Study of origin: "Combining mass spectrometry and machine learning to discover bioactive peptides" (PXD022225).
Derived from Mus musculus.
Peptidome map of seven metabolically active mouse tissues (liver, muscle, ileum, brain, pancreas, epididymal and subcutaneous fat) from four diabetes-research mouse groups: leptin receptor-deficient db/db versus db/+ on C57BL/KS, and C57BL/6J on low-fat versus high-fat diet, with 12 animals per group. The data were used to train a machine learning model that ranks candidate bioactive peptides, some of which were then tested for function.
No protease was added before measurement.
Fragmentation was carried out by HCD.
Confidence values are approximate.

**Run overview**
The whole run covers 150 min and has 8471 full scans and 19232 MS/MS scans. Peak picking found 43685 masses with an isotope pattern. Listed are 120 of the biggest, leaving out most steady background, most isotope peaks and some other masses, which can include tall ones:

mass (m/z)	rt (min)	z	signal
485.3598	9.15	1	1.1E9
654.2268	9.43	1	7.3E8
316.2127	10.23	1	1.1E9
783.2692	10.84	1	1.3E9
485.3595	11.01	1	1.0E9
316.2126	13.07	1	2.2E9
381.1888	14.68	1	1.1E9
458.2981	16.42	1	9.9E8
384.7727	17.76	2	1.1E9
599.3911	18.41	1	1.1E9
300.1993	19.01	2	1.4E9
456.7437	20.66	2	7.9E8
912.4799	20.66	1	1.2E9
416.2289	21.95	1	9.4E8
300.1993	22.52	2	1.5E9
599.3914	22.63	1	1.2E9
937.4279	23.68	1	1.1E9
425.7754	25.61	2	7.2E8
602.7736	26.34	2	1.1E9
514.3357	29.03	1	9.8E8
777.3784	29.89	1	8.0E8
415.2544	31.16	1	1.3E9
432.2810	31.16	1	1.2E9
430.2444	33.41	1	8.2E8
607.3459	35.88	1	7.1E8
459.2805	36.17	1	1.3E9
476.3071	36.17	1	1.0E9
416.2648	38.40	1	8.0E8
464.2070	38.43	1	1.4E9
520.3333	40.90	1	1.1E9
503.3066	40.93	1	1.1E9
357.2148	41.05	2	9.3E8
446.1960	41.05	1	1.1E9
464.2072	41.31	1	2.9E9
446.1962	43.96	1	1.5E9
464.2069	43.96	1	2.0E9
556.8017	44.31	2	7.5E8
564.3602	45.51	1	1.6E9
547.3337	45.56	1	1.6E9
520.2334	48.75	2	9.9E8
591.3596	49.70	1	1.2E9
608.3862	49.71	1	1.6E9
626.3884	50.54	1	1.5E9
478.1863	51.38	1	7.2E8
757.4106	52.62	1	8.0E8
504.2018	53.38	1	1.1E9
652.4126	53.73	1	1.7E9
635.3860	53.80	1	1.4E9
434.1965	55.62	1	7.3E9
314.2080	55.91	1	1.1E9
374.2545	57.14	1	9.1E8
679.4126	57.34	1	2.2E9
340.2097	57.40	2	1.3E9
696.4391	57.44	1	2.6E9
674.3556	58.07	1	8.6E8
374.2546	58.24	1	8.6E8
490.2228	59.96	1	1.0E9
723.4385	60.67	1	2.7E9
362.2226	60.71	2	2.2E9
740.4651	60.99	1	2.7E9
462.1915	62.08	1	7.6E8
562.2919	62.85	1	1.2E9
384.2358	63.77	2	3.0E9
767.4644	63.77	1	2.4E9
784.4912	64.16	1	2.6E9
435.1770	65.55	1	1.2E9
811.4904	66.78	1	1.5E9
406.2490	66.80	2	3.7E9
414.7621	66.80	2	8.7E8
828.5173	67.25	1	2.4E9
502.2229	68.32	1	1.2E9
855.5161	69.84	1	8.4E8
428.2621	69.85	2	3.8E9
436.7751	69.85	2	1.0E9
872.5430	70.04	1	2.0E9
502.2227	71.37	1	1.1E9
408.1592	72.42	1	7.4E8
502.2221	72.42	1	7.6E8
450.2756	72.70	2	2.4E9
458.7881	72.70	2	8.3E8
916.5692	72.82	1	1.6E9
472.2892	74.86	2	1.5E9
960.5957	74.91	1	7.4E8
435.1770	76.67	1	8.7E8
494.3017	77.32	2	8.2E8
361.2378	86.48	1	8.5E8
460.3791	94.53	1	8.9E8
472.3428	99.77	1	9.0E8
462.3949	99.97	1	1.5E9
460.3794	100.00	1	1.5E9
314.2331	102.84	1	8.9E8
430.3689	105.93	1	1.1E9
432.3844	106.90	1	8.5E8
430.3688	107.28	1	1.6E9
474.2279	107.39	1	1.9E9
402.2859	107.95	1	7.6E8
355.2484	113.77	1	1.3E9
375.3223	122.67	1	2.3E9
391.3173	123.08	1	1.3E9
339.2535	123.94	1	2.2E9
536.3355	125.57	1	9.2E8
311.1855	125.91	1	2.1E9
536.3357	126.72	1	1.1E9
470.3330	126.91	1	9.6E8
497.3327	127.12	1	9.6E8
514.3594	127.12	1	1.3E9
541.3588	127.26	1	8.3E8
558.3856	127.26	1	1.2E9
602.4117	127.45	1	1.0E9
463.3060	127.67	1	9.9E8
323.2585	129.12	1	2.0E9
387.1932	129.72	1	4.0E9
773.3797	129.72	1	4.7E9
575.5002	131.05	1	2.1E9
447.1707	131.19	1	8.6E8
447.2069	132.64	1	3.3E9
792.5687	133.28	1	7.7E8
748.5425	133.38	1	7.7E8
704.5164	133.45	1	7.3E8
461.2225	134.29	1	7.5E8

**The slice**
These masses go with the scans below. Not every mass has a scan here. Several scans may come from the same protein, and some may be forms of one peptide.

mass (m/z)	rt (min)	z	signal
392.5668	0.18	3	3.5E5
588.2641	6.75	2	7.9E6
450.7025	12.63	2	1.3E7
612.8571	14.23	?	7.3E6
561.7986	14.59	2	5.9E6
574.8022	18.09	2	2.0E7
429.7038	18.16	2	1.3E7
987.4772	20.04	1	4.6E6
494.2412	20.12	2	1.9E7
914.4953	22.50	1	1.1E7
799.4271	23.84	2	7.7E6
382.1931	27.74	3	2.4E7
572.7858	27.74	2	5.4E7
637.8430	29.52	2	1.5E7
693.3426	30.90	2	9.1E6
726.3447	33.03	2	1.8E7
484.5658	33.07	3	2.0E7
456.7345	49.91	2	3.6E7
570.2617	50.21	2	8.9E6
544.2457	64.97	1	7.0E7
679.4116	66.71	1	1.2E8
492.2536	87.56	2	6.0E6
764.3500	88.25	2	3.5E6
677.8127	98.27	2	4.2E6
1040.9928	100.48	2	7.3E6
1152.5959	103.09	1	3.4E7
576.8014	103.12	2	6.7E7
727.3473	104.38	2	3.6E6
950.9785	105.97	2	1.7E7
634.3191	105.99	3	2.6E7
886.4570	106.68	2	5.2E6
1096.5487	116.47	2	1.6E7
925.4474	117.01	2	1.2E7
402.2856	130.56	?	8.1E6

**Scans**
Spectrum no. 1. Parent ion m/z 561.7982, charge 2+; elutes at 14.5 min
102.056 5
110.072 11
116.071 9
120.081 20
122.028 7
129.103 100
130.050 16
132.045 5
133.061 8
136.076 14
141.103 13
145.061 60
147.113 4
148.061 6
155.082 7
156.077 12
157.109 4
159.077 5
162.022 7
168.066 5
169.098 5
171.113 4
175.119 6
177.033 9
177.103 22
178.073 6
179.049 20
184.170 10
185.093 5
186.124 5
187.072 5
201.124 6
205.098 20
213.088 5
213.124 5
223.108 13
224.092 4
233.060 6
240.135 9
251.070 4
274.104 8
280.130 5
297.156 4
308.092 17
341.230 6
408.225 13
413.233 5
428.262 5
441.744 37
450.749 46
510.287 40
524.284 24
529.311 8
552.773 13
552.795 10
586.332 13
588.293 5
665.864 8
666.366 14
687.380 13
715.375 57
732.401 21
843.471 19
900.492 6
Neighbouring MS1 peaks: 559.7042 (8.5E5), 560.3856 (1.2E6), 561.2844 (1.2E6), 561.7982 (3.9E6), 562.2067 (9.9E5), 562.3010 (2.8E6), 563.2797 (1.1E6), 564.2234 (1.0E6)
Peptide call: RALSTGEKGFG
Estimated probability: 99%
Other possibilities: none in contention
Peak labels: 102.056 (immonium E), 120.081 (immonium F), 205.098 (y2-H2O), 223.108 (y2), 280.130 (y3), 341.230 (b3), 408.225 (y4), 413.233 (b8-H2O 2+), 428.262 (b4), 441.744 (b9-H2O 2+), 450.749 (b9 2+), 524.284 (b10 2+), 529.311 (b5), 552.795 (precursor-H2O 2+), 586.332 (b6), 687.380 (a7), 715.375 (b7), 843.471 (b8), 900.492 (b9)

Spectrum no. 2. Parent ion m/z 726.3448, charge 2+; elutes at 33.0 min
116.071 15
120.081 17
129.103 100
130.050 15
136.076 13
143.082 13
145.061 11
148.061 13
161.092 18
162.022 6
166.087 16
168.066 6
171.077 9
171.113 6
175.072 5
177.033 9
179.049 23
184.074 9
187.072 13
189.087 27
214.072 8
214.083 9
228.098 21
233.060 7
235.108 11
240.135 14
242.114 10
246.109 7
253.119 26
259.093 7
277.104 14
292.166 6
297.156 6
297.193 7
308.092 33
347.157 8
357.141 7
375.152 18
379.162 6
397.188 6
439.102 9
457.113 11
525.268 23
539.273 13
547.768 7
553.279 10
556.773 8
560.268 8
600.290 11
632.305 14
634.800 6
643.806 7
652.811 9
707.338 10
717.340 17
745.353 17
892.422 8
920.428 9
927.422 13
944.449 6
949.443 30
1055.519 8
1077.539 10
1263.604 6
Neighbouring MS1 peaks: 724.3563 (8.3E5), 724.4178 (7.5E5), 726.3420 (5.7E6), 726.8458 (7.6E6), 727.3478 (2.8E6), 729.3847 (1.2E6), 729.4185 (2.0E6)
Peptide call: STGEKGFGYKGSSF
Estimated probability: 99%
Other possibilities: none in contention
Peak labels: 120.081 (immonium F), 136.076 (immonium Y), 145.061 (int. GS), 161.092 (a2), 166.087 (y1), 171.077 (b2-H2O), 175.072 (int. SS), 187.072 (int. GE), 189.087 (b2), 228.098 (b3-H2O), 235.108 (y2-H2O), 246.109 (b3), 253.119 (y2), 292.166 (int. YK), 347.157 (a4), 357.141 (b4-H2O), 375.152 (b4), 379.162 (y4-H2O), 525.268 (y5), 539.273 (y10 2+), 547.768 (b11-H2O 2+), 556.773 (b11 2+), 560.268 (b6), 600.290 (b12 2+), 632.305 (y12 2+), 634.800 (b13-H2O 2+), 643.806 (b13 2+), 707.338 (b7), 717.340 (precursor-H2O 2+), 745.353 (y7), 892.422 (y8), 927.422 (b9), 949.443 (y9), 1055.519 (b10), 1077.539 (y10), 1263.604 (y12)

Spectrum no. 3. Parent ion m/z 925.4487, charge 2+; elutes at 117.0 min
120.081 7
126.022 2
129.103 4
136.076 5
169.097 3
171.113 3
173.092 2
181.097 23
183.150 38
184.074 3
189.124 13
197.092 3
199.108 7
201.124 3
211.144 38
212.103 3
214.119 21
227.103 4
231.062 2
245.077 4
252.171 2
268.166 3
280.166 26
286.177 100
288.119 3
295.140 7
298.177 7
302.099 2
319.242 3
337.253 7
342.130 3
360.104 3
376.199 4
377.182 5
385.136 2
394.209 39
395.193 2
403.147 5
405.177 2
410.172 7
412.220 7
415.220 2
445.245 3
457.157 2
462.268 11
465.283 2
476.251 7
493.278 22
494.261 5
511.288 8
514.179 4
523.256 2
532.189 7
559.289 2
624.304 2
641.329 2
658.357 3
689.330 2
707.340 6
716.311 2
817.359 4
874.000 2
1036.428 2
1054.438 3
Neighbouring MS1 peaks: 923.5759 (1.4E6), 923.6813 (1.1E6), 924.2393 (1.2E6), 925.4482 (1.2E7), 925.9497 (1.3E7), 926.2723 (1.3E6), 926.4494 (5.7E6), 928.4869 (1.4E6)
Peptide call: VNPTVFFDITADDEPLG
Estimated probability: 99%
Other possibilities: none in contention
Peak labels: 120.081 (immonium F), 171.113 (y2-H2O), 173.092 (int. TA), 181.097 (int. PT-H2O), 183.150 (int. PL-CO), 189.124 (y2), 197.092 (b2-NH3), 199.108 (int. PT), 201.124 (int. TV), 211.144 (int. PL), 212.103 (int. NP), 214.119 (b2), 227.103 (int. EP), 231.062 (int. DD), 245.077 (int. DE), 268.166 (y3-H2O), 280.166 (int. PTV-H2O), 286.177 (y3), 288.119 (int. TAD), 298.177 (int. PTV), 302.099 (int. ADD), 342.130 (int. DEP), 360.104 (int. DDE), 394.209 (b4-H2O), 395.193 (b4-NH3), 403.147 (int. TADD), 410.172 (int. FFD), 412.220 (b4), 415.220 (y4), 445.245 (int. PTVF), 457.157 (int. DDEP), 493.278 (b5-H2O), 494.261 (b5-NH3), 511.288 (b5), 523.256 (int. FFDI), 641.329 (b6-NH3), 658.357 (b6), 707.340 (int. PTVFFD), 716.311 (y7), 817.359 (y8)

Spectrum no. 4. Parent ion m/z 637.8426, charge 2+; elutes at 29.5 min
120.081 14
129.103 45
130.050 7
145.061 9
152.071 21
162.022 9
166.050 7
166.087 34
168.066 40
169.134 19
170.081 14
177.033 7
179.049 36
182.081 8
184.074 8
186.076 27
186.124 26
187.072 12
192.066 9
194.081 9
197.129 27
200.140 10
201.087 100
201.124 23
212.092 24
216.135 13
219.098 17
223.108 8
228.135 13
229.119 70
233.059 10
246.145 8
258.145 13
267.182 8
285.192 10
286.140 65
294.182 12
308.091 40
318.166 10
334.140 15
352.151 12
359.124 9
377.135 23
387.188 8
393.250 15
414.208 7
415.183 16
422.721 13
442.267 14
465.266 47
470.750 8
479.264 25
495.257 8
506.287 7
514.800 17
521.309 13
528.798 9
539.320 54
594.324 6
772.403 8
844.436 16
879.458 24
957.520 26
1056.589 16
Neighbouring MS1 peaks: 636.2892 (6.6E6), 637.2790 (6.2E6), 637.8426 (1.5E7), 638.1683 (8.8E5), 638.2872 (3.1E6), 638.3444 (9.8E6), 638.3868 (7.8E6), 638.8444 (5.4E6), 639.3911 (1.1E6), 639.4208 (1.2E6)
Peptide call: GKVKEGMNIVEA
Estimated probability: 90%
Other possibilities: none in contention
Peak labels: 186.124 (b2), 201.087 (y2-H2O), 219.098 (y2), 267.182 (b3-H2O), 285.192 (b3), 318.166 (y3), 414.208 (b8-NH3 2+), 422.721 (b8 2+), 470.750 (b9-NH3 2+), 479.264 (b9 2+), 528.798 (b10 2+), 844.436 (b8), 957.520 (b9), 1056.589 (b10)

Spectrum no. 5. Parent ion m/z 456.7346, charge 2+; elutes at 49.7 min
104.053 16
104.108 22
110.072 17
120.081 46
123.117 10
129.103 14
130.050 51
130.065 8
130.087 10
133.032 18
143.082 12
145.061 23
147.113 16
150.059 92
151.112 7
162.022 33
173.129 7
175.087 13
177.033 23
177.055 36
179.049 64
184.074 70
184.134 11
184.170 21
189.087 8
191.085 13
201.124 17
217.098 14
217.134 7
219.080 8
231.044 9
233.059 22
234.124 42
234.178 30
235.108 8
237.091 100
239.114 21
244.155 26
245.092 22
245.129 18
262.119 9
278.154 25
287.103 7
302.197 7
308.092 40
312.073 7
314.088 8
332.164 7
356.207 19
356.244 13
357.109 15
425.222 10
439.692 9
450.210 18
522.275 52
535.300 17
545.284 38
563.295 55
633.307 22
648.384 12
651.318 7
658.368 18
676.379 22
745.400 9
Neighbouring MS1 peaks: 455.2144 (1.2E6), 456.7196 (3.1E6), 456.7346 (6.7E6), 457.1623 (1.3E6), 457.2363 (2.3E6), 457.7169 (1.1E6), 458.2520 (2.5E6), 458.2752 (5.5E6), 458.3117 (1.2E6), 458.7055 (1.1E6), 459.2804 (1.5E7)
Peptide call: HTGPGLLSM
Estimated probability: 45%
Other possibilities: HTGPGILSM (confidence 45%)
The sequence fits with Ile and with Leu.
Peak labels (best match): 104.053 (immonium M), 110.072 (immonium H), 150.059 (y1), 219.080 (y2-H2O), 237.091 (y2), 239.114 (b2), 332.164 (y3-H2O), 450.210 (b5), 535.300 (a6), 545.284 (b6-H2O), 563.295 (b6), 648.384 (a7), 658.368 (b7-H2O), 676.379 (b7), 745.400 (b8-H2O)

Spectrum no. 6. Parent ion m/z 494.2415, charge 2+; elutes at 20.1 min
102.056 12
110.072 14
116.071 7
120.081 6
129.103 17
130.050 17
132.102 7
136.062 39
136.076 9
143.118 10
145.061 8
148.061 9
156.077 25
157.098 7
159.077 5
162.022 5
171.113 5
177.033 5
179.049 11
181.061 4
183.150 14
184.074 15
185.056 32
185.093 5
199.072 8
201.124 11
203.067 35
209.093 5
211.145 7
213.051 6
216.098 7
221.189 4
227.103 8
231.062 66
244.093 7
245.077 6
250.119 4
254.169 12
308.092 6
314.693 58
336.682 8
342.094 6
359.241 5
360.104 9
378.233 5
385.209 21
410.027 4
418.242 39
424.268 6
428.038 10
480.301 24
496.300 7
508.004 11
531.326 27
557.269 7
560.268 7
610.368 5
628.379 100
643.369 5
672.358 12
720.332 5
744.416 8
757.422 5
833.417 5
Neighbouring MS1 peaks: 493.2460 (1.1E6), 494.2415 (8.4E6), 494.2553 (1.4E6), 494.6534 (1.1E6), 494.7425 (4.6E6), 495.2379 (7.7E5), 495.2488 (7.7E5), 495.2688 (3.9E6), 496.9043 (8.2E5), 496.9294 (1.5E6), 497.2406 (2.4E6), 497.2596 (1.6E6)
Peptide call: DDEPLGRVS
Estimated probability: 99%
Other possibilities: none in contention
Peak labels: 102.056 (immonium E), 143.118 (int. LG-CO), 171.113 (int. LG), 183.150 (int. PL-CO), 203.067 (a2), 209.093 (int. EP-H2O), 211.145 (int. PL), 213.051 (b2-H2O), 227.103 (int. EP), 231.062 (b2), 245.077 (int. DE), 314.693 (y6 2+), 342.094 (b3-H2O), 360.104 (b3), 418.242 (y4), 424.268 (int. PLGR), 531.326 (y5), 610.368 (y6-H2O), 628.379 (y6), 757.422 (y7)

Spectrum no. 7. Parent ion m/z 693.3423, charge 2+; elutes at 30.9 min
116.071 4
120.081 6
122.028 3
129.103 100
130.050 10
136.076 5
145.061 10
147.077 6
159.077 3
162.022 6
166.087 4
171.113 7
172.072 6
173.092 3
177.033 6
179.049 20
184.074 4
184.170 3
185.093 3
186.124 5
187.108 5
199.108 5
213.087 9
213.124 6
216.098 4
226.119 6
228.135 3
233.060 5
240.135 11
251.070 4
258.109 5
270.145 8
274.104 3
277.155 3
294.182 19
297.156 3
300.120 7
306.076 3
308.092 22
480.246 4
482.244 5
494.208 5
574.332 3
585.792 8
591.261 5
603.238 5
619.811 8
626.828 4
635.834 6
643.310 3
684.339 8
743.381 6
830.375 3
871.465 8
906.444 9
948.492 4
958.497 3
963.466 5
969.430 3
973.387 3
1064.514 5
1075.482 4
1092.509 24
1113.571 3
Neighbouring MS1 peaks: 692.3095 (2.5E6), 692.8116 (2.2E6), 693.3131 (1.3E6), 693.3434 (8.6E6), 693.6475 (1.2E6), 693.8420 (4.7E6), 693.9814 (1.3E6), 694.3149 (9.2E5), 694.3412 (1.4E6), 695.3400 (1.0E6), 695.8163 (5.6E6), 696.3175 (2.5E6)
Peptide call: NGTGGRSIYGEKF
Estimated probability: 99%
Other possibilities: none in contention
Peak labels: 120.081 (immonium F), 136.076 (immonium Y), 166.087 (y1), 172.072 (b2), 216.098 (int. GTG), 277.155 (y2-NH3), 294.182 (y2), 480.246 (y4), 643.310 (y5), 684.339 (precursor-H2O 2+), 743.381 (b8), 906.444 (b9), 963.466 (b10), 1064.514 (a11), 1075.482 (b11-NH3), 1092.509 (b11), 1113.571 (y10)

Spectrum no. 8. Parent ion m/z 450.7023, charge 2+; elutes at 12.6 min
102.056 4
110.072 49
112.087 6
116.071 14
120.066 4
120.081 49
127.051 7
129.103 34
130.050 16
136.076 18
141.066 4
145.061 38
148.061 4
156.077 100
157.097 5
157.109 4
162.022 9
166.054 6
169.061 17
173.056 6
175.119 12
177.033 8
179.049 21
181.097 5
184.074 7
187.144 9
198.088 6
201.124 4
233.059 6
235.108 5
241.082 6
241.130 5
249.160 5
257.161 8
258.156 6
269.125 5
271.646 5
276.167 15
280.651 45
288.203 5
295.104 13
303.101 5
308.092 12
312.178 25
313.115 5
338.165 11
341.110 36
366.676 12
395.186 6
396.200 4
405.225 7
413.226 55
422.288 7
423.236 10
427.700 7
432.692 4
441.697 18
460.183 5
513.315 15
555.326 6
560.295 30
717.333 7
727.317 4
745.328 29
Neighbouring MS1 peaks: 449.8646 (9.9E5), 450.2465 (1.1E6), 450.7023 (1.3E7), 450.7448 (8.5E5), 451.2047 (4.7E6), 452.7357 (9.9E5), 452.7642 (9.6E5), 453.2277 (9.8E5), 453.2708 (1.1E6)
Peptide call: (pyro)-QGGDFTRH
Estimated probability: 99%
Other possibilities: none in contention
Peak labels: 110.072 (immonium H), 112.087 (immonium R-NH3), 120.081 (immonium F), 141.066 (a2), 145.061 (int. GD-CO), 156.077 (y1), 169.061 (b2), 173.056 (int. GD), 198.088 (a3), 258.156 (int. TR), 271.646 (y4-H2O 2+), 280.651 (y4 2+), 312.178 (y2), 313.115 (a4), 338.165 (y5 2+), 341.110 (b4), 366.676 (y6 2+), 395.186 (y7 2+), 396.200 (y3-NH3), 405.225 (int. FTR), 413.226 (y3), 441.697 (precursor-H2O 2+), 560.295 (y4), 717.333 (a7), 727.317 (b7-H2O), 745.328 (b7)

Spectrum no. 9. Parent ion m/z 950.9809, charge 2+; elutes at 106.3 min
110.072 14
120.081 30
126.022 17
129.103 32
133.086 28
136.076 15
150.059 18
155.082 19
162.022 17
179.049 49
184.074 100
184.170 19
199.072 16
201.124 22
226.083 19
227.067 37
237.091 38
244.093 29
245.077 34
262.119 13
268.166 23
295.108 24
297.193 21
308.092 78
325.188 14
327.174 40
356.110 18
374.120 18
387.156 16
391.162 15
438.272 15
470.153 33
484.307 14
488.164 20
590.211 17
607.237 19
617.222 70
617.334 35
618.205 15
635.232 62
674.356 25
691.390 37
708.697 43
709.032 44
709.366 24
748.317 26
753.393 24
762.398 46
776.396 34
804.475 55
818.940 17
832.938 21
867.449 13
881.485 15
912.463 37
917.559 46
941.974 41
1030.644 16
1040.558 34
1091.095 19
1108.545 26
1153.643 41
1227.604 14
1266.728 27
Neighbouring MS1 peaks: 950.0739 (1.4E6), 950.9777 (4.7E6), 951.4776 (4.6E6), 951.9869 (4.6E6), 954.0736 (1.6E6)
Peptide call: EDENFILKHTGPGILSM
Estimated probability: 99%
Other possibilities: none in contention
Peak labels: 110.072 (immonium H), 120.081 (immonium F), 150.059 (y1), 155.082 (int. GP), 201.124 (int. LS), 226.083 (int. EN-H2O), 227.067 (b2-H2O), 237.091 (y2), 244.093 (int. EN), 245.077 (b2), 262.119 (int. NF), 268.166 (int. PGI), 325.188 (int. GPGI), 356.110 (b3-H2O), 374.120 (b3), 391.162 (int. ENF), 470.153 (b4-H2O), 488.164 (b4), 607.237 (a5), 617.222 (b5-H2O), 617.334 (y6), 618.205 (b5-NH3), 635.232 (b5), 674.356 (y7), 748.317 (b6), 776.396 (b14 2+), 832.938 (b15 2+), 867.449 (b16-H2O 2+), 912.463 (y9), 941.974 (precursor-H2O 2+), 1040.558 (y10), 1108.545 (b9-H2O), 1153.643 (y11), 1227.604 (b10), 1266.728 (y12)

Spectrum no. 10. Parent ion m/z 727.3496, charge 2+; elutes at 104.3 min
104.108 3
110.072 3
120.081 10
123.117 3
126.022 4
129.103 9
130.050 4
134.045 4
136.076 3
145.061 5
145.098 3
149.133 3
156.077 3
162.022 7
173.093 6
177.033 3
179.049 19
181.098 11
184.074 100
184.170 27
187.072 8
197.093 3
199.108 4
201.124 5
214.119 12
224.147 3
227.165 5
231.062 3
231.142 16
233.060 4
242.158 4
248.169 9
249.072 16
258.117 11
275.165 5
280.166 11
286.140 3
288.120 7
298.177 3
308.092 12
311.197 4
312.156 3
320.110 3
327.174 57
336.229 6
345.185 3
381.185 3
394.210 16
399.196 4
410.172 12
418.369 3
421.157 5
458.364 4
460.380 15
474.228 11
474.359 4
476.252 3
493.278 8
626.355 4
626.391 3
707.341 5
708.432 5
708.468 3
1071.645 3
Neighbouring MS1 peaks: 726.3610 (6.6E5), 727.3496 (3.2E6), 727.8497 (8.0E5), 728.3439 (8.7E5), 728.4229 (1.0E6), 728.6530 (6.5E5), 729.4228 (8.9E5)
Relative to scan 3, the neutral mass is about 396.20 Da lighter. Recurring here: scan 3's b2. Shifted by that mass: that scan's y7 to 320.110 (y3 here), y8 to 421.157 (y4 here).
Peptide call: VNPTVFFDITADD
Estimated probability: 90%
Other possibilities: none in contention
Peak labels: 120.081 (immonium F), 134.045 (y1), 197.093 (b2-NH3), 214.119 (b2), 231.062 (y2-H2O), 249.072 (y2), 320.110 (y3), 394.210 (b4-H2O), 421.157 (y4), 493.278 (b5-H2O)

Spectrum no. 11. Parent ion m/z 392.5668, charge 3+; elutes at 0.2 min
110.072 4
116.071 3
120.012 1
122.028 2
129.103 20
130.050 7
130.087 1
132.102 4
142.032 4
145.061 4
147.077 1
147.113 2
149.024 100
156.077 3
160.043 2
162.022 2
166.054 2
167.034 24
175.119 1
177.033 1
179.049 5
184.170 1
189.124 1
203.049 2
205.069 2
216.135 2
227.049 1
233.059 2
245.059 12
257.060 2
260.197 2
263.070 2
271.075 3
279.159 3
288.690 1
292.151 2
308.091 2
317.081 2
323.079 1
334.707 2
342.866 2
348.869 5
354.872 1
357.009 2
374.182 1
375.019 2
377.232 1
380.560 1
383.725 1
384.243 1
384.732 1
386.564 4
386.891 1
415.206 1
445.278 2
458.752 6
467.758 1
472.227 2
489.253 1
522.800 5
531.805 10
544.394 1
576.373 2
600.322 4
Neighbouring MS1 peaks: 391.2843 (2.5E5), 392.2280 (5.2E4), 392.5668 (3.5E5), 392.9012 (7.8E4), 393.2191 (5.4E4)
Peptide call: GSRNGKTSKKI
Estimated probability: 90%
Other possibilities: none in contention
Peak labels: 132.102 (y1), 145.061 (b2), 260.197 (y2), 288.690 (y5 2+), 292.151 (b6-NH3 2+), 386.564 (precursor-H2O 3+), 386.891 (precursor-NH3 3+), 415.206 (b4), 458.752 (b9 2+), 472.227 (b5), 522.800 (b10 2+), 576.373 (y5), 600.322 (b6)

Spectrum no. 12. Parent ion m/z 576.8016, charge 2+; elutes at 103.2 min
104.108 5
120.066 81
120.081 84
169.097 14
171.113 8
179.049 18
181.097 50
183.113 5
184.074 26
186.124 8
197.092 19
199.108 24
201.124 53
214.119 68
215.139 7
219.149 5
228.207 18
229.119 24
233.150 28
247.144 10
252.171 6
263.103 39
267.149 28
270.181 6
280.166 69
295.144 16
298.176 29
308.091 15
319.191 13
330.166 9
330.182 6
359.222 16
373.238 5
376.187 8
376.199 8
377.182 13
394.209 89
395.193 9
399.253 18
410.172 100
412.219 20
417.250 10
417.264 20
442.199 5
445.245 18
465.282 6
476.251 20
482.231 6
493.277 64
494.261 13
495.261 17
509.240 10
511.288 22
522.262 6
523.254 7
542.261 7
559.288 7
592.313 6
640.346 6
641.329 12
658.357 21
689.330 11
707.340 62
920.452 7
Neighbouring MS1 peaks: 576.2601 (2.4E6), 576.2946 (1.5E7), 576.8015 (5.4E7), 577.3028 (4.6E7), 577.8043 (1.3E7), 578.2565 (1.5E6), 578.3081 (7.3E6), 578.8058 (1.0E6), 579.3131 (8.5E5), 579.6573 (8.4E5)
Compared with scan 3, the neutral mass is about 697.29 Da lighter. Recurring here: that scan's b2, b4, b5 and b6. Moved by the same mass: scan 3's y8 to 120.066 (y1 here).
Peptide call: VNPTVFFDIT
Estimated probability: 99%
Other possibilities: none in contention
Peak labels: 120.066 (y1), 120.081 (immonium F), 186.124 (a2), 197.092 (b2-NH3), 214.119 (b2), 215.139 (y2-H2O), 233.150 (y2), 280.166 (int. PTV-H2O), 298.176 (int. PTV), 330.166 (y3-H2O), 376.187 (int. FDI), 394.209 (b4-H2O), 395.193 (b4-NH3), 410.172 (int. FFD), 412.219 (b4), 445.245 (int. PTVF), 493.277 (b5-H2O), 494.261 (b5-NH3), 495.261 (int. TVFF), 509.240 (int. VFFD), 511.288 (b5), 523.254 (int. FFDI), 592.313 (int. PTVFF), 640.346 (b6-H2O), 641.329 (b6-NH3), 658.357 (b6), 707.340 (int. PTVFFD), 920.452 (b8)

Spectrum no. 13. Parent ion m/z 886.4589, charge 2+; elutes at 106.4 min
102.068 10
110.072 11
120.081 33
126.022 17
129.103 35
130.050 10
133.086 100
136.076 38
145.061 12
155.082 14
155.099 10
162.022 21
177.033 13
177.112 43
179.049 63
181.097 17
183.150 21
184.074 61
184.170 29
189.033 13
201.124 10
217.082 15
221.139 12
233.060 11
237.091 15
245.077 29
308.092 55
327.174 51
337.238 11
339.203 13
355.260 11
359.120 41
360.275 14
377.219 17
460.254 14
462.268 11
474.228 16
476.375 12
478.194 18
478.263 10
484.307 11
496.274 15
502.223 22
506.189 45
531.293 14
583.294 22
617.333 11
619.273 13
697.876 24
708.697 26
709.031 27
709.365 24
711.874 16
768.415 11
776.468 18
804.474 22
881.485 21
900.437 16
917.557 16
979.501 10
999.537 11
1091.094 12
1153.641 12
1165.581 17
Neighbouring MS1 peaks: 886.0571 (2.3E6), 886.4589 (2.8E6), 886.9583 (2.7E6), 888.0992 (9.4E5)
Peptide call: DENFILKHTGPGLLSM
Estimated probability: 45%
Other possibilities: DENFILKHTGPGILSM (confidence 45%)
The sequence fits with Ile and with Leu.
Peak labels (best match): 110.072 (immonium H), 120.081 (immonium F), 217.082 (a2), 237.091 (y2), 245.077 (b2), 359.120 (b3), 478.194 (a4), 506.189 (b4), 617.333 (y6), 619.273 (b5), 711.874 (b13 2+), 768.415 (b14 2+), 979.501 (b8-H2O), 1153.641 (y11)

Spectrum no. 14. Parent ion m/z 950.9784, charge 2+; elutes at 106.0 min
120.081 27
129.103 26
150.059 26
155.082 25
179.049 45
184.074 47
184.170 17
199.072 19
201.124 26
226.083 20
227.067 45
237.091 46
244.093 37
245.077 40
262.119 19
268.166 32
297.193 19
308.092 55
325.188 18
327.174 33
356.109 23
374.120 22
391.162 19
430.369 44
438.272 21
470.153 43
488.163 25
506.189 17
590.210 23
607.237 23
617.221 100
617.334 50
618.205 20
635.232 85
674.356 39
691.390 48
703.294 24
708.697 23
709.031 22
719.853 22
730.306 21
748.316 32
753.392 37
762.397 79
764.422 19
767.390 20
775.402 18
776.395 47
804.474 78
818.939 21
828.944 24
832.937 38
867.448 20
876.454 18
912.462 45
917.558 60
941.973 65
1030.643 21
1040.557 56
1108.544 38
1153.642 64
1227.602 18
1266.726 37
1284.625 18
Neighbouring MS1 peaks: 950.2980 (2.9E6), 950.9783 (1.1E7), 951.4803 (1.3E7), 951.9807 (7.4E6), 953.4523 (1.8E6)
The same precursor as scan 9 and at about the same time. Shared peaks include that scan's y1, y2, y6, y7, y9, y10, y11 and y12.
Peptide call: EDENFILKHTGPGILSM
Estimated probability: 99%
Other possibilities: none in contention
Peak labels: 120.081 (immonium F), 150.059 (y1), 155.082 (int. GP), 201.124 (int. LS), 226.083 (int. EN-H2O), 227.067 (b2-H2O), 237.091 (y2), 244.093 (int. EN), 245.077 (b2), 262.119 (int. NF), 268.166 (int. PGI), 325.188 (int. GPGI), 356.109 (b3-H2O), 374.120 (b3), 391.162 (int. ENF), 470.153 (b4-H2O), 488.163 (b4), 506.189 (int. DENF), 607.237 (a5), 617.221 (b5-H2O), 617.334 (y6), 618.205 (b5-NH3), 635.232 (b5), 674.356 (y7), 719.853 (b13 2+), 730.306 (b6-H2O), 748.316 (b6), 764.422 (y14 2+), 767.390 (b14-H2O 2+), 775.402 (y8), 776.395 (b14 2+), 828.944 (y15 2+), 832.937 (b15 2+), 867.448 (b16-H2O 2+), 876.454 (b16 2+), 912.462 (y9), 941.973 (precursor-H2O 2+), 1040.557 (y10), 1108.544 (b9-H2O), 1153.642 (y11), 1227.602 (b10), 1266.726 (y12), 1284.625 (b11)

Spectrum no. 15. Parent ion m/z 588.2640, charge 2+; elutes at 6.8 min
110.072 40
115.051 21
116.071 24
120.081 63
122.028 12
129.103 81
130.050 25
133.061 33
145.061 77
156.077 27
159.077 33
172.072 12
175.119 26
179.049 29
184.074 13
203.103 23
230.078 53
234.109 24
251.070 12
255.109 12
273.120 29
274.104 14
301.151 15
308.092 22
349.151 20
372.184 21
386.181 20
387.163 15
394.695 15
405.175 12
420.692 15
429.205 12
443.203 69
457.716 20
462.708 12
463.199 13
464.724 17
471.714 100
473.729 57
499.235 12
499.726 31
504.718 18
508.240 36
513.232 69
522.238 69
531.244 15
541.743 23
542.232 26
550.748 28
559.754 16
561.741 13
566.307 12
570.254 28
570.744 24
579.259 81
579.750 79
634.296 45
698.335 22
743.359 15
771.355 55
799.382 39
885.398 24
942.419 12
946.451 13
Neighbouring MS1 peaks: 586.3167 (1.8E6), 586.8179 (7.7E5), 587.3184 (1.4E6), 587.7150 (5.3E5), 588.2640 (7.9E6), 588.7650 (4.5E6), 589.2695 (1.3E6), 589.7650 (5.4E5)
Peptide call: GGDFTRHNGTGG
Estimated probability: 99%
Other possibilities: none in contention
Peak labels: 110.072 (immonium H), 115.051 (b2), 120.081 (immonium F), 133.061 (y2), 159.077 (int. GT), 172.072 (int. NG), 230.078 (b3), 234.109 (y3), 273.120 (y4-H2O), 386.181 (b7 2+), 387.163 (y5-H2O), 405.175 (y5), 443.203 (b8 2+), 462.708 (b9-H2O 2+), 463.199 (b9-NH3 2+), 464.724 (y9-H2O 2+), 471.714 (b9 2+), 473.729 (y9 2+), 513.232 (b10-H2O 2+), 522.238 (b10 2+), 531.244 (y10 2+), 541.743 (b11-H2O 2+), 542.232 (y6), 550.748 (b11 2+), 559.754 (y11 2+), 579.259 (precursor-H2O 2+), 579.750 (precursor-NH3 2+), 634.296 (b6), 698.335 (y7), 743.359 (a7), 771.355 (b7), 799.382 (y8), 885.398 (b8), 942.419 (b9), 946.451 (y9)

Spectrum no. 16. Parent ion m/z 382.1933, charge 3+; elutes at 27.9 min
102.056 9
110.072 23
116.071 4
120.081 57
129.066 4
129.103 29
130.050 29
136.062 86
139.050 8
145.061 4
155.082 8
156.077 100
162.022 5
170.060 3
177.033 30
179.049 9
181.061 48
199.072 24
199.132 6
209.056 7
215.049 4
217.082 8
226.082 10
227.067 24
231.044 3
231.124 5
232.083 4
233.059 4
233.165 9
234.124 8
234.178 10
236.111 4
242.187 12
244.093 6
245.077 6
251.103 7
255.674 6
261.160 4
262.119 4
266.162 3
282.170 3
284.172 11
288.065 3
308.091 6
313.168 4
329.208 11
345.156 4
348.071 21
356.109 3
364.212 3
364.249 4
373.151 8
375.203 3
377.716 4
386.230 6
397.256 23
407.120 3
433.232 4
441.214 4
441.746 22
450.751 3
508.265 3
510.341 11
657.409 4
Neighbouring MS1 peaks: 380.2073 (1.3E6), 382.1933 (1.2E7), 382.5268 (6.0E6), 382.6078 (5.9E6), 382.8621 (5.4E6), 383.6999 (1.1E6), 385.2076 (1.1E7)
Relative to scan 14, the neutral mass is about 756.38 Da lighter. Recurring here: scan 14's b2. Moved by the same mass, divided by the ion's charge: scan 14's y9 to 156.077 (y1 here), y10 to 284.172 (y2 here), y11 to 397.256 (y3 here), y12 to 510.341 (y4 here), y14 2+ to 386.230 (y6 2+ here).
Peptide call: EDENFILKH
Estimated probability: 99%
Other possibilities: none in contention
Peak labels: 102.056 (a1), 110.072 (immonium H), 120.081 (immonium F), 156.077 (y1), 199.132 (y3 2+), 217.082 (a2), 226.082 (int. EN-H2O), 227.067 (b2-H2O), 233.165 (int. FI-CO), 234.124 (int. NF-CO), 242.187 (int. LK), 244.093 (int. EN), 245.077 (b2), 255.674 (y4 2+), 261.160 (int. FI), 262.119 (int. NF), 266.162 (y2-H2O), 284.172 (y2), 329.208 (y5 2+), 356.109 (b3-H2O), 375.203 (int. NFI), 377.716 (y6-NH3 2+), 386.230 (y6 2+), 397.256 (y3), 441.746 (y7-H2O 2+), 450.751 (y7 2+), 508.265 (y8 2+), 510.341 (y4), 657.409 (y5)

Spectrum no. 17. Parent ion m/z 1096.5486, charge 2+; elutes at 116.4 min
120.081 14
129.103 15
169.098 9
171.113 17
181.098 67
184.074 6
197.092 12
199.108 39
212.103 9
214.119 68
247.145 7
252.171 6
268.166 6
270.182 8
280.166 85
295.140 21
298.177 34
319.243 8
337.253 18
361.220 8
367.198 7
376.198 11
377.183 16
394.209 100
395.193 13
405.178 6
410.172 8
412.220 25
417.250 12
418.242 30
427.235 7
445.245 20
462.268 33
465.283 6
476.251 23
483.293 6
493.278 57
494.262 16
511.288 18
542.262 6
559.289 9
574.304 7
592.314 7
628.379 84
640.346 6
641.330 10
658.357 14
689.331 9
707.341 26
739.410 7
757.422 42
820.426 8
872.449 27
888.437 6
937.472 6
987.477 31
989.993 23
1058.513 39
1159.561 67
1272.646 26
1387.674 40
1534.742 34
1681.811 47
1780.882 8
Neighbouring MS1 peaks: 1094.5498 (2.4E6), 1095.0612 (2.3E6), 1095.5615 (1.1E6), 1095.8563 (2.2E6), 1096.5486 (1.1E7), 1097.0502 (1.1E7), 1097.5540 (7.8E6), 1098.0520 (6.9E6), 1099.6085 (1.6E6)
Relative to scan 3, the neutral mass is about 342.20 Da heavier. Shared peaks include scan 3's b2, b4, b5 and b6. Moved by the same mass: that scan's y3 to 628.379 (y6 here), y4 to 757.422 (y7 here), y7 to 1058.513 (y10 here), y8 to 1159.561 (y11 here).
Peptide call: VNPTVFFDITADDEPLGRVS
Estimated probability: 99%
Other possibilities: none in contention
Peak labels: 120.081 (immonium F), 171.113 (int. LG), 181.098 (int. PT-H2O), 197.092 (b2-NH3), 199.108 (int. PT), 212.103 (int. NP), 214.119 (b2), 247.145 (int. VF), 268.166 (int. PLG), 280.166 (int. PTV-H2O), 298.177 (int. PTV), 361.220 (y3), 394.209 (b4-H2O), 395.193 (b4-NH3), 410.172 (int. FFD), 412.220 (b4), 418.242 (y4), 445.245 (int. PTVF), 483.293 (a5), 493.278 (b5-H2O), 494.262 (b5-NH3), 511.288 (b5), 592.314 (int. PTVFF), 628.379 (y6), 640.346 (b6-H2O), 641.330 (b6-NH3), 658.357 (b6), 707.341 (int. PTVFFD), 739.410 (y7-H2O), 757.422 (y7), 872.449 (y8), 987.477 (y9), 989.993 (y18 2+), 1058.513 (y10), 1159.561 (y11), 1272.646 (y12), 1387.674 (y13), 1534.742 (y14), 1681.811 (y15), 1780.882 (y16)

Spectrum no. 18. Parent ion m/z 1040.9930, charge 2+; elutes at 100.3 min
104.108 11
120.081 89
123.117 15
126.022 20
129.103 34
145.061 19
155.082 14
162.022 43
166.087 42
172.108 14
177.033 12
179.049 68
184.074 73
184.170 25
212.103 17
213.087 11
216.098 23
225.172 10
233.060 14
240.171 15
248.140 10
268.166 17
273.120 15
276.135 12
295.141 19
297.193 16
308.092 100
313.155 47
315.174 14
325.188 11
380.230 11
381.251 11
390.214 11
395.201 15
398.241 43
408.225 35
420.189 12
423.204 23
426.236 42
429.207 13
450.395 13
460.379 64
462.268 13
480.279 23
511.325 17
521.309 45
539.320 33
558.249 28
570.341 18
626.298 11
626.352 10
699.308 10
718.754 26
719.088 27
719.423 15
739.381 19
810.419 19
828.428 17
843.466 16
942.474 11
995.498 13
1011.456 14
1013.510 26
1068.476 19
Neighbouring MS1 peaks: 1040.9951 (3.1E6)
Peptide call: TGPGILSMANAGPNTNGSQFF
Estimated probability: 99%
Other possibilities: none in contention
Peak labels: 120.081 (immonium F), 166.087 (y1), 212.103 (int. GPG), 268.166 (int. PGI), 273.120 (int. TNG), 295.141 (b4-H2O), 313.155 (b4), 325.188 (int. GPGI), 381.251 (int. PGIL), 398.241 (a5), 408.225 (b5-H2O), 420.189 (int. GSQF), 423.204 (y3-H2O), 426.236 (b5), 511.325 (a6), 521.309 (b6-H2O), 539.320 (b6), 626.352 (b7), 699.308 (y6), 739.381 (b8-H2O), 810.419 (b9-H2O), 828.428 (b9), 942.474 (b10), 995.498 (b11-H2O), 1011.456 (y9), 1013.510 (b11), 1068.476 (y10)

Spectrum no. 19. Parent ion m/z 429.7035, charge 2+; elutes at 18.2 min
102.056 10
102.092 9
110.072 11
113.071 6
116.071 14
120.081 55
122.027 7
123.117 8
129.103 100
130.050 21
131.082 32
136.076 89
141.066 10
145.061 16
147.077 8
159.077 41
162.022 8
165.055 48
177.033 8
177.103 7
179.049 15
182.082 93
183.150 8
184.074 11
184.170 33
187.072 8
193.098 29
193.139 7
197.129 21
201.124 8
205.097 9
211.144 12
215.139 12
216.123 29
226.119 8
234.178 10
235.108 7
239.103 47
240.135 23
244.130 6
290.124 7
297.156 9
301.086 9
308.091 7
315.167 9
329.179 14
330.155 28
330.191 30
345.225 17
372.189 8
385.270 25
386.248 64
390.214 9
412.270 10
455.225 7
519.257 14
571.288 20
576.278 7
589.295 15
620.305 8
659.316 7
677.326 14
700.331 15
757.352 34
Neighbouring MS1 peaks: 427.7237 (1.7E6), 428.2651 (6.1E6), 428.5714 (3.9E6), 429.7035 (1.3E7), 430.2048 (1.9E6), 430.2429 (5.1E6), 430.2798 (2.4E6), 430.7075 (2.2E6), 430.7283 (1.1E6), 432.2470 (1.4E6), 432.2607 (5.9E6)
Peptide call: TGEKGFGY
Estimated probability: 99%
Other possibilities: none in contention
Peak labels: 102.056 (immonium E), 120.081 (immonium F), 131.082 (a2), 136.076 (immonium Y), 141.066 (b2-H2O), 159.077 (b2), 182.082 (y1), 239.103 (y2), 297.156 (int. GEK-H2O), 315.167 (int. GEK), 372.189 (int. GEKG), 390.214 (int. KGFG), 455.225 (b5-H2O), 571.288 (y5), 620.305 (b6), 659.316 (b7-H2O), 677.326 (b7), 700.331 (y6), 757.352 (y7)

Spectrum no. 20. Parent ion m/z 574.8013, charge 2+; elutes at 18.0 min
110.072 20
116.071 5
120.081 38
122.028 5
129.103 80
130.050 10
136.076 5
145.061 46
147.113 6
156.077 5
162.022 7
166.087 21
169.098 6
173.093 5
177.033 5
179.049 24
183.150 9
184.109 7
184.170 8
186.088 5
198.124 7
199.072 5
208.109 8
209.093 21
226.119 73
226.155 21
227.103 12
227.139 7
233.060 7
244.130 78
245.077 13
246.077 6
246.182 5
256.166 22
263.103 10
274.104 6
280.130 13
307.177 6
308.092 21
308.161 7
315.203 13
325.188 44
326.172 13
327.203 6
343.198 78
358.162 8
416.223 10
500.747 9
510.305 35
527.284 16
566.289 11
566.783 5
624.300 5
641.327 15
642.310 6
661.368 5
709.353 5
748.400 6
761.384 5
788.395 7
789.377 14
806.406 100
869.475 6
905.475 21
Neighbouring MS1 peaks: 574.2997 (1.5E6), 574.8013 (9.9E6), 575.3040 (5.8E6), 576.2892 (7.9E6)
Peptide call: DKVPKTAENF
Estimated probability: 99%
Other possibilities: none in contention
Peak labels: 120.081 (immonium F), 166.087 (y1), 173.093 (int. TA), 226.119 (b2-H2O), 226.155 (int. PK), 227.103 (b2-NH3), 244.130 (b2), 263.103 (y2-NH3), 280.130 (y2), 315.203 (a3), 325.188 (b3-H2O), 326.172 (b3-NH3), 327.203 (int. PKT), 343.198 (b3), 527.284 (int. PKTAE), 566.289 (precursor-NH3 2+), 641.327 (int. PKTAEN), 709.353 (y6), 788.395 (y7-H2O), 789.377 (y7-NH3), 806.406 (y7), 869.475 (b8), 905.475 (y8)

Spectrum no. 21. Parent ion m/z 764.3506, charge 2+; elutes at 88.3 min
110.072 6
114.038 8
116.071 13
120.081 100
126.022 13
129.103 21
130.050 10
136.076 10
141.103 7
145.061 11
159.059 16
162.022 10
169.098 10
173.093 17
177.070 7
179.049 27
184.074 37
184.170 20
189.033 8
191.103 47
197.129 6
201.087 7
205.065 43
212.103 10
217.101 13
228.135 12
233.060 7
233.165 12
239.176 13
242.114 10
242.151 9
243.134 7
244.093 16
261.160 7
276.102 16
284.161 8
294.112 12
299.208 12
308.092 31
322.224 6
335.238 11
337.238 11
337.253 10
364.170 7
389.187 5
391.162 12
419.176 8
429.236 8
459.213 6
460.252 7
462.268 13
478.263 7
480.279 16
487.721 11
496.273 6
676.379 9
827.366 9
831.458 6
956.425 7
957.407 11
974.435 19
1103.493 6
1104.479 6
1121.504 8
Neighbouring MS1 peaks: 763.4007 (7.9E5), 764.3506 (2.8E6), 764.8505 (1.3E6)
Peptide call: AGPNTNGSQFFICTA
Estimated probability: 90%
Other possibilities: none in contention
Peak labels: 120.081 (immonium F), 173.093 (y2-H2O), 191.103 (y2), 276.102 (y3-H2O), 294.112 (y3), 364.170 (int. FIC), 389.187 (y4-H2O), 827.366 (b9), 956.425 (b10-H2O), 957.407 (b10-NH3), 974.435 (b10), 1103.493 (b11-H2O), 1104.479 (b11-NH3), 1121.504 (b11)

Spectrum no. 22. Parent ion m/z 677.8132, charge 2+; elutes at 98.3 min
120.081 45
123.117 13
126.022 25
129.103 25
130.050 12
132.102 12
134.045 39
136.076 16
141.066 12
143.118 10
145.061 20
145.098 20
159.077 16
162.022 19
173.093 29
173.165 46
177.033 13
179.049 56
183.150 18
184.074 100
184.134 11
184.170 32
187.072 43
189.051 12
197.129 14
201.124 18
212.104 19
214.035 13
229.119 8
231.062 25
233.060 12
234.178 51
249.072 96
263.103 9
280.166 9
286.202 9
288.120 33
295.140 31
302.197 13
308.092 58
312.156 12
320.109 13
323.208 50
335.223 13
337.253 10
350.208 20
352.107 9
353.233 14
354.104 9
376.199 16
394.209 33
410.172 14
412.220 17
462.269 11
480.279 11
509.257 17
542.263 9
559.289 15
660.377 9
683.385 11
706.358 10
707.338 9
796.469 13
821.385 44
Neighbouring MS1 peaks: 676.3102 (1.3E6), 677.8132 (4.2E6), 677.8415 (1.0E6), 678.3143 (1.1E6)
Compared with scan 10, this peptide measures about 99.07 Da lighter. The peaks in common include that scan's y1, y2 and y3.
Peptide call: NPTVFFDITADD
Estimated probability: 99%
Other possibilities: none in contention
Peak labels: 120.081 (immonium F), 134.045 (y1), 212.104 (b2), 231.062 (y2-H2O), 249.072 (y2), 288.120 (int. TAD), 295.140 (b3-H2O), 320.109 (y3), 394.209 (b4-H2O), 410.172 (int. FFD), 412.220 (b4), 542.263 (b5-NH3), 559.289 (b5), 706.358 (b6), 707.338 (int. PTVFFD), 821.385 (b7)

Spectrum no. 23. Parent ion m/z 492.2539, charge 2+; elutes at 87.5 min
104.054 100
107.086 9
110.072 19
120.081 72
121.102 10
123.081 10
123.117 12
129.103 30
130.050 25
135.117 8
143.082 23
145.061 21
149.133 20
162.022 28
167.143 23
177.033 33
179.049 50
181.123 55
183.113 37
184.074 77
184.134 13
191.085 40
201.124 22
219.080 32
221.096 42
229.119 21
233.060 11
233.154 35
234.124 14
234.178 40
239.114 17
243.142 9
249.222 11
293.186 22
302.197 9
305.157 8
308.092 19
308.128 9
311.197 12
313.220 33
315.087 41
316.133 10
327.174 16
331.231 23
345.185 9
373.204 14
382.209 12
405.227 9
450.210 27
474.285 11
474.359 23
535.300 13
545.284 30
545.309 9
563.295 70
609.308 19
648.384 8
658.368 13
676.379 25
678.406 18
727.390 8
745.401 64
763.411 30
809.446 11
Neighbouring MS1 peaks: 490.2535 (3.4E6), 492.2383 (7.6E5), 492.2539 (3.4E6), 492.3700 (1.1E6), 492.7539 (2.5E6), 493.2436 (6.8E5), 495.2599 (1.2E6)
Peptide call: HTGPGLLSMA
Estimated probability: 45%
Other possibilities: HTGPGILSMA (confidence 45%)
The sequence fits with Ile and with Leu.
Peak labels (best match): 104.054 (immonium M), 110.072 (immonium H), 221.096 (y2), 239.114 (b2), 308.128 (y3), 373.204 (b8-H2O 2+), 382.209 (b8 2+), 450.210 (b5), 535.300 (a6), 545.284 (b6-H2O), 563.295 (b6), 648.384 (a7), 658.368 (b7-H2O), 676.379 (b7), 763.411 (b8)

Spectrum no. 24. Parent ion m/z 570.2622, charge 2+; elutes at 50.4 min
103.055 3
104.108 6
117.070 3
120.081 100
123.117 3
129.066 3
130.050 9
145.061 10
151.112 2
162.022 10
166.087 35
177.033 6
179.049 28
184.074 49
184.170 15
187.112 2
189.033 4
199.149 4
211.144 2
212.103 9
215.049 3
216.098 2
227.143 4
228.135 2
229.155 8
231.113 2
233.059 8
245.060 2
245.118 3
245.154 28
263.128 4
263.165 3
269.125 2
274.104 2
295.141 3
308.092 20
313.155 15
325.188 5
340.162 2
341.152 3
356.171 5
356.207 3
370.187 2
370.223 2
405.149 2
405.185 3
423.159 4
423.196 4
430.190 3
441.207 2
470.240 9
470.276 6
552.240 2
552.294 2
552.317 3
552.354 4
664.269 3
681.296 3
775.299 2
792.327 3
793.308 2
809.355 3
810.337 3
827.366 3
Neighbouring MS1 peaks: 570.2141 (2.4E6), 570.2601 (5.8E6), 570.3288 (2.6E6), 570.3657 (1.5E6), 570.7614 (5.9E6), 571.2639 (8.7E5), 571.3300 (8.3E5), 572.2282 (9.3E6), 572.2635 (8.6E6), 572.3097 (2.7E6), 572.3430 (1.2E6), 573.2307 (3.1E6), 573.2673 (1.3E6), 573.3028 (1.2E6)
Peptide call: AGPNTNGSQFF
Estimated probability: 80%
Other possibilities: none in contention
Peak labels: 120.081 (immonium F), 129.066 (b2), 166.087 (y1), 269.125 (int. GPN), 313.155 (y2), 340.162 (b4), 423.196 (b5-H2O), 441.207 (b5), 681.296 (b8-H2O), 809.355 (b9-H2O), 810.337 (b9-NH3), 827.366 (b9)

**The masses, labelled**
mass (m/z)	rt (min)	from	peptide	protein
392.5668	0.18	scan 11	GSRNGKTSKKI	Ppia
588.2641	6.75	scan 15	GGDFTRHNGTGG	Ppia
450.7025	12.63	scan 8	(pyro)-QGGDFTRH	Ppia
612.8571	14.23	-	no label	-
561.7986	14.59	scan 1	RALSTGEKGFG	Ppia
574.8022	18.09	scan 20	DKVPKTAENF	Ppia
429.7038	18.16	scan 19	TGEKGFGY	Ppia (or a close relative)
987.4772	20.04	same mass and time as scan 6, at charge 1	DDEPLGRVS	Ppia
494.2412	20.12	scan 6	DDEPLGRVS	Ppia
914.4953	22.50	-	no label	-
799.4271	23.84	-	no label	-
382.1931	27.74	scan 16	EDENFILKH	Ppia
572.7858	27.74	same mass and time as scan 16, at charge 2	EDENFILKH	Ppia
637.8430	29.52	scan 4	GKVKEGMNIVEA	Ppia
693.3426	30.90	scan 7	NGTGGRSIYGEKF	Ppia
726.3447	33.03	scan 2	STGEKGFGYKGSSF	Ppia
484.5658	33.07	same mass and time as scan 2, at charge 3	STGEKGFGYKGSSF	Ppia
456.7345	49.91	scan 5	HTGPGLLSM (I or L uncertain)	Ppia (or a close relative)
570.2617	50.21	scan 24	AGPNTNGSQFF (uncertain)	Ppia (or a close relative), if the peptide is right
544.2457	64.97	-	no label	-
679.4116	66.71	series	probably a PEG-type polymer or detergent, one of a series with steps of C2H4O	-
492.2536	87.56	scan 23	HTGPGLLSMA (I or L uncertain)	Ppia (or a close relative)
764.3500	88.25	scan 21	AGPNTNGSQFFICTA	Ppia
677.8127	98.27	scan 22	NPTVFFDITADD	Ppia
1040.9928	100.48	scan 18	TGPGILSMANAGPNTNGSQFF	Ppia
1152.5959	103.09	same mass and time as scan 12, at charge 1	VNPTVFFDIT	Ppia
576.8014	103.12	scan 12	VNPTVFFDIT	Ppia
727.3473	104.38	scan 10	VNPTVFFDITADD	Ppia
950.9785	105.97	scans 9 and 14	EDENFILKHTGPGILSM	Ppia
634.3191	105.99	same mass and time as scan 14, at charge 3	EDENFILKHTGPGILSM	Ppia
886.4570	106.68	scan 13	DENFILKHTGPGLLSM (I or L uncertain)	Ppia (or a close relative)
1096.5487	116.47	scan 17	VNPTVFFDITADDEPLGRVS	Ppia
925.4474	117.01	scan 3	VNPTVFFDITADDEPLG	Ppia
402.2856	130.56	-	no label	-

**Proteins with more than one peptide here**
- Scans 1, 2, 3, 4, 5, 6, 7, 8, 9, 10, 11, 12, 13, 14, 15, 16, 17, 18, 19, 20, 21, 22 and 23: 22 peptides of Peptidyl-prolyl cis-trans isomerase A (Ppia, P17742). These scans cover residues 2-21, 27-53, 63-117, 130-141 and 146-156 of its 164 residues. 4 of the peptides could also come from a close relative. Scan 24 may belong here too.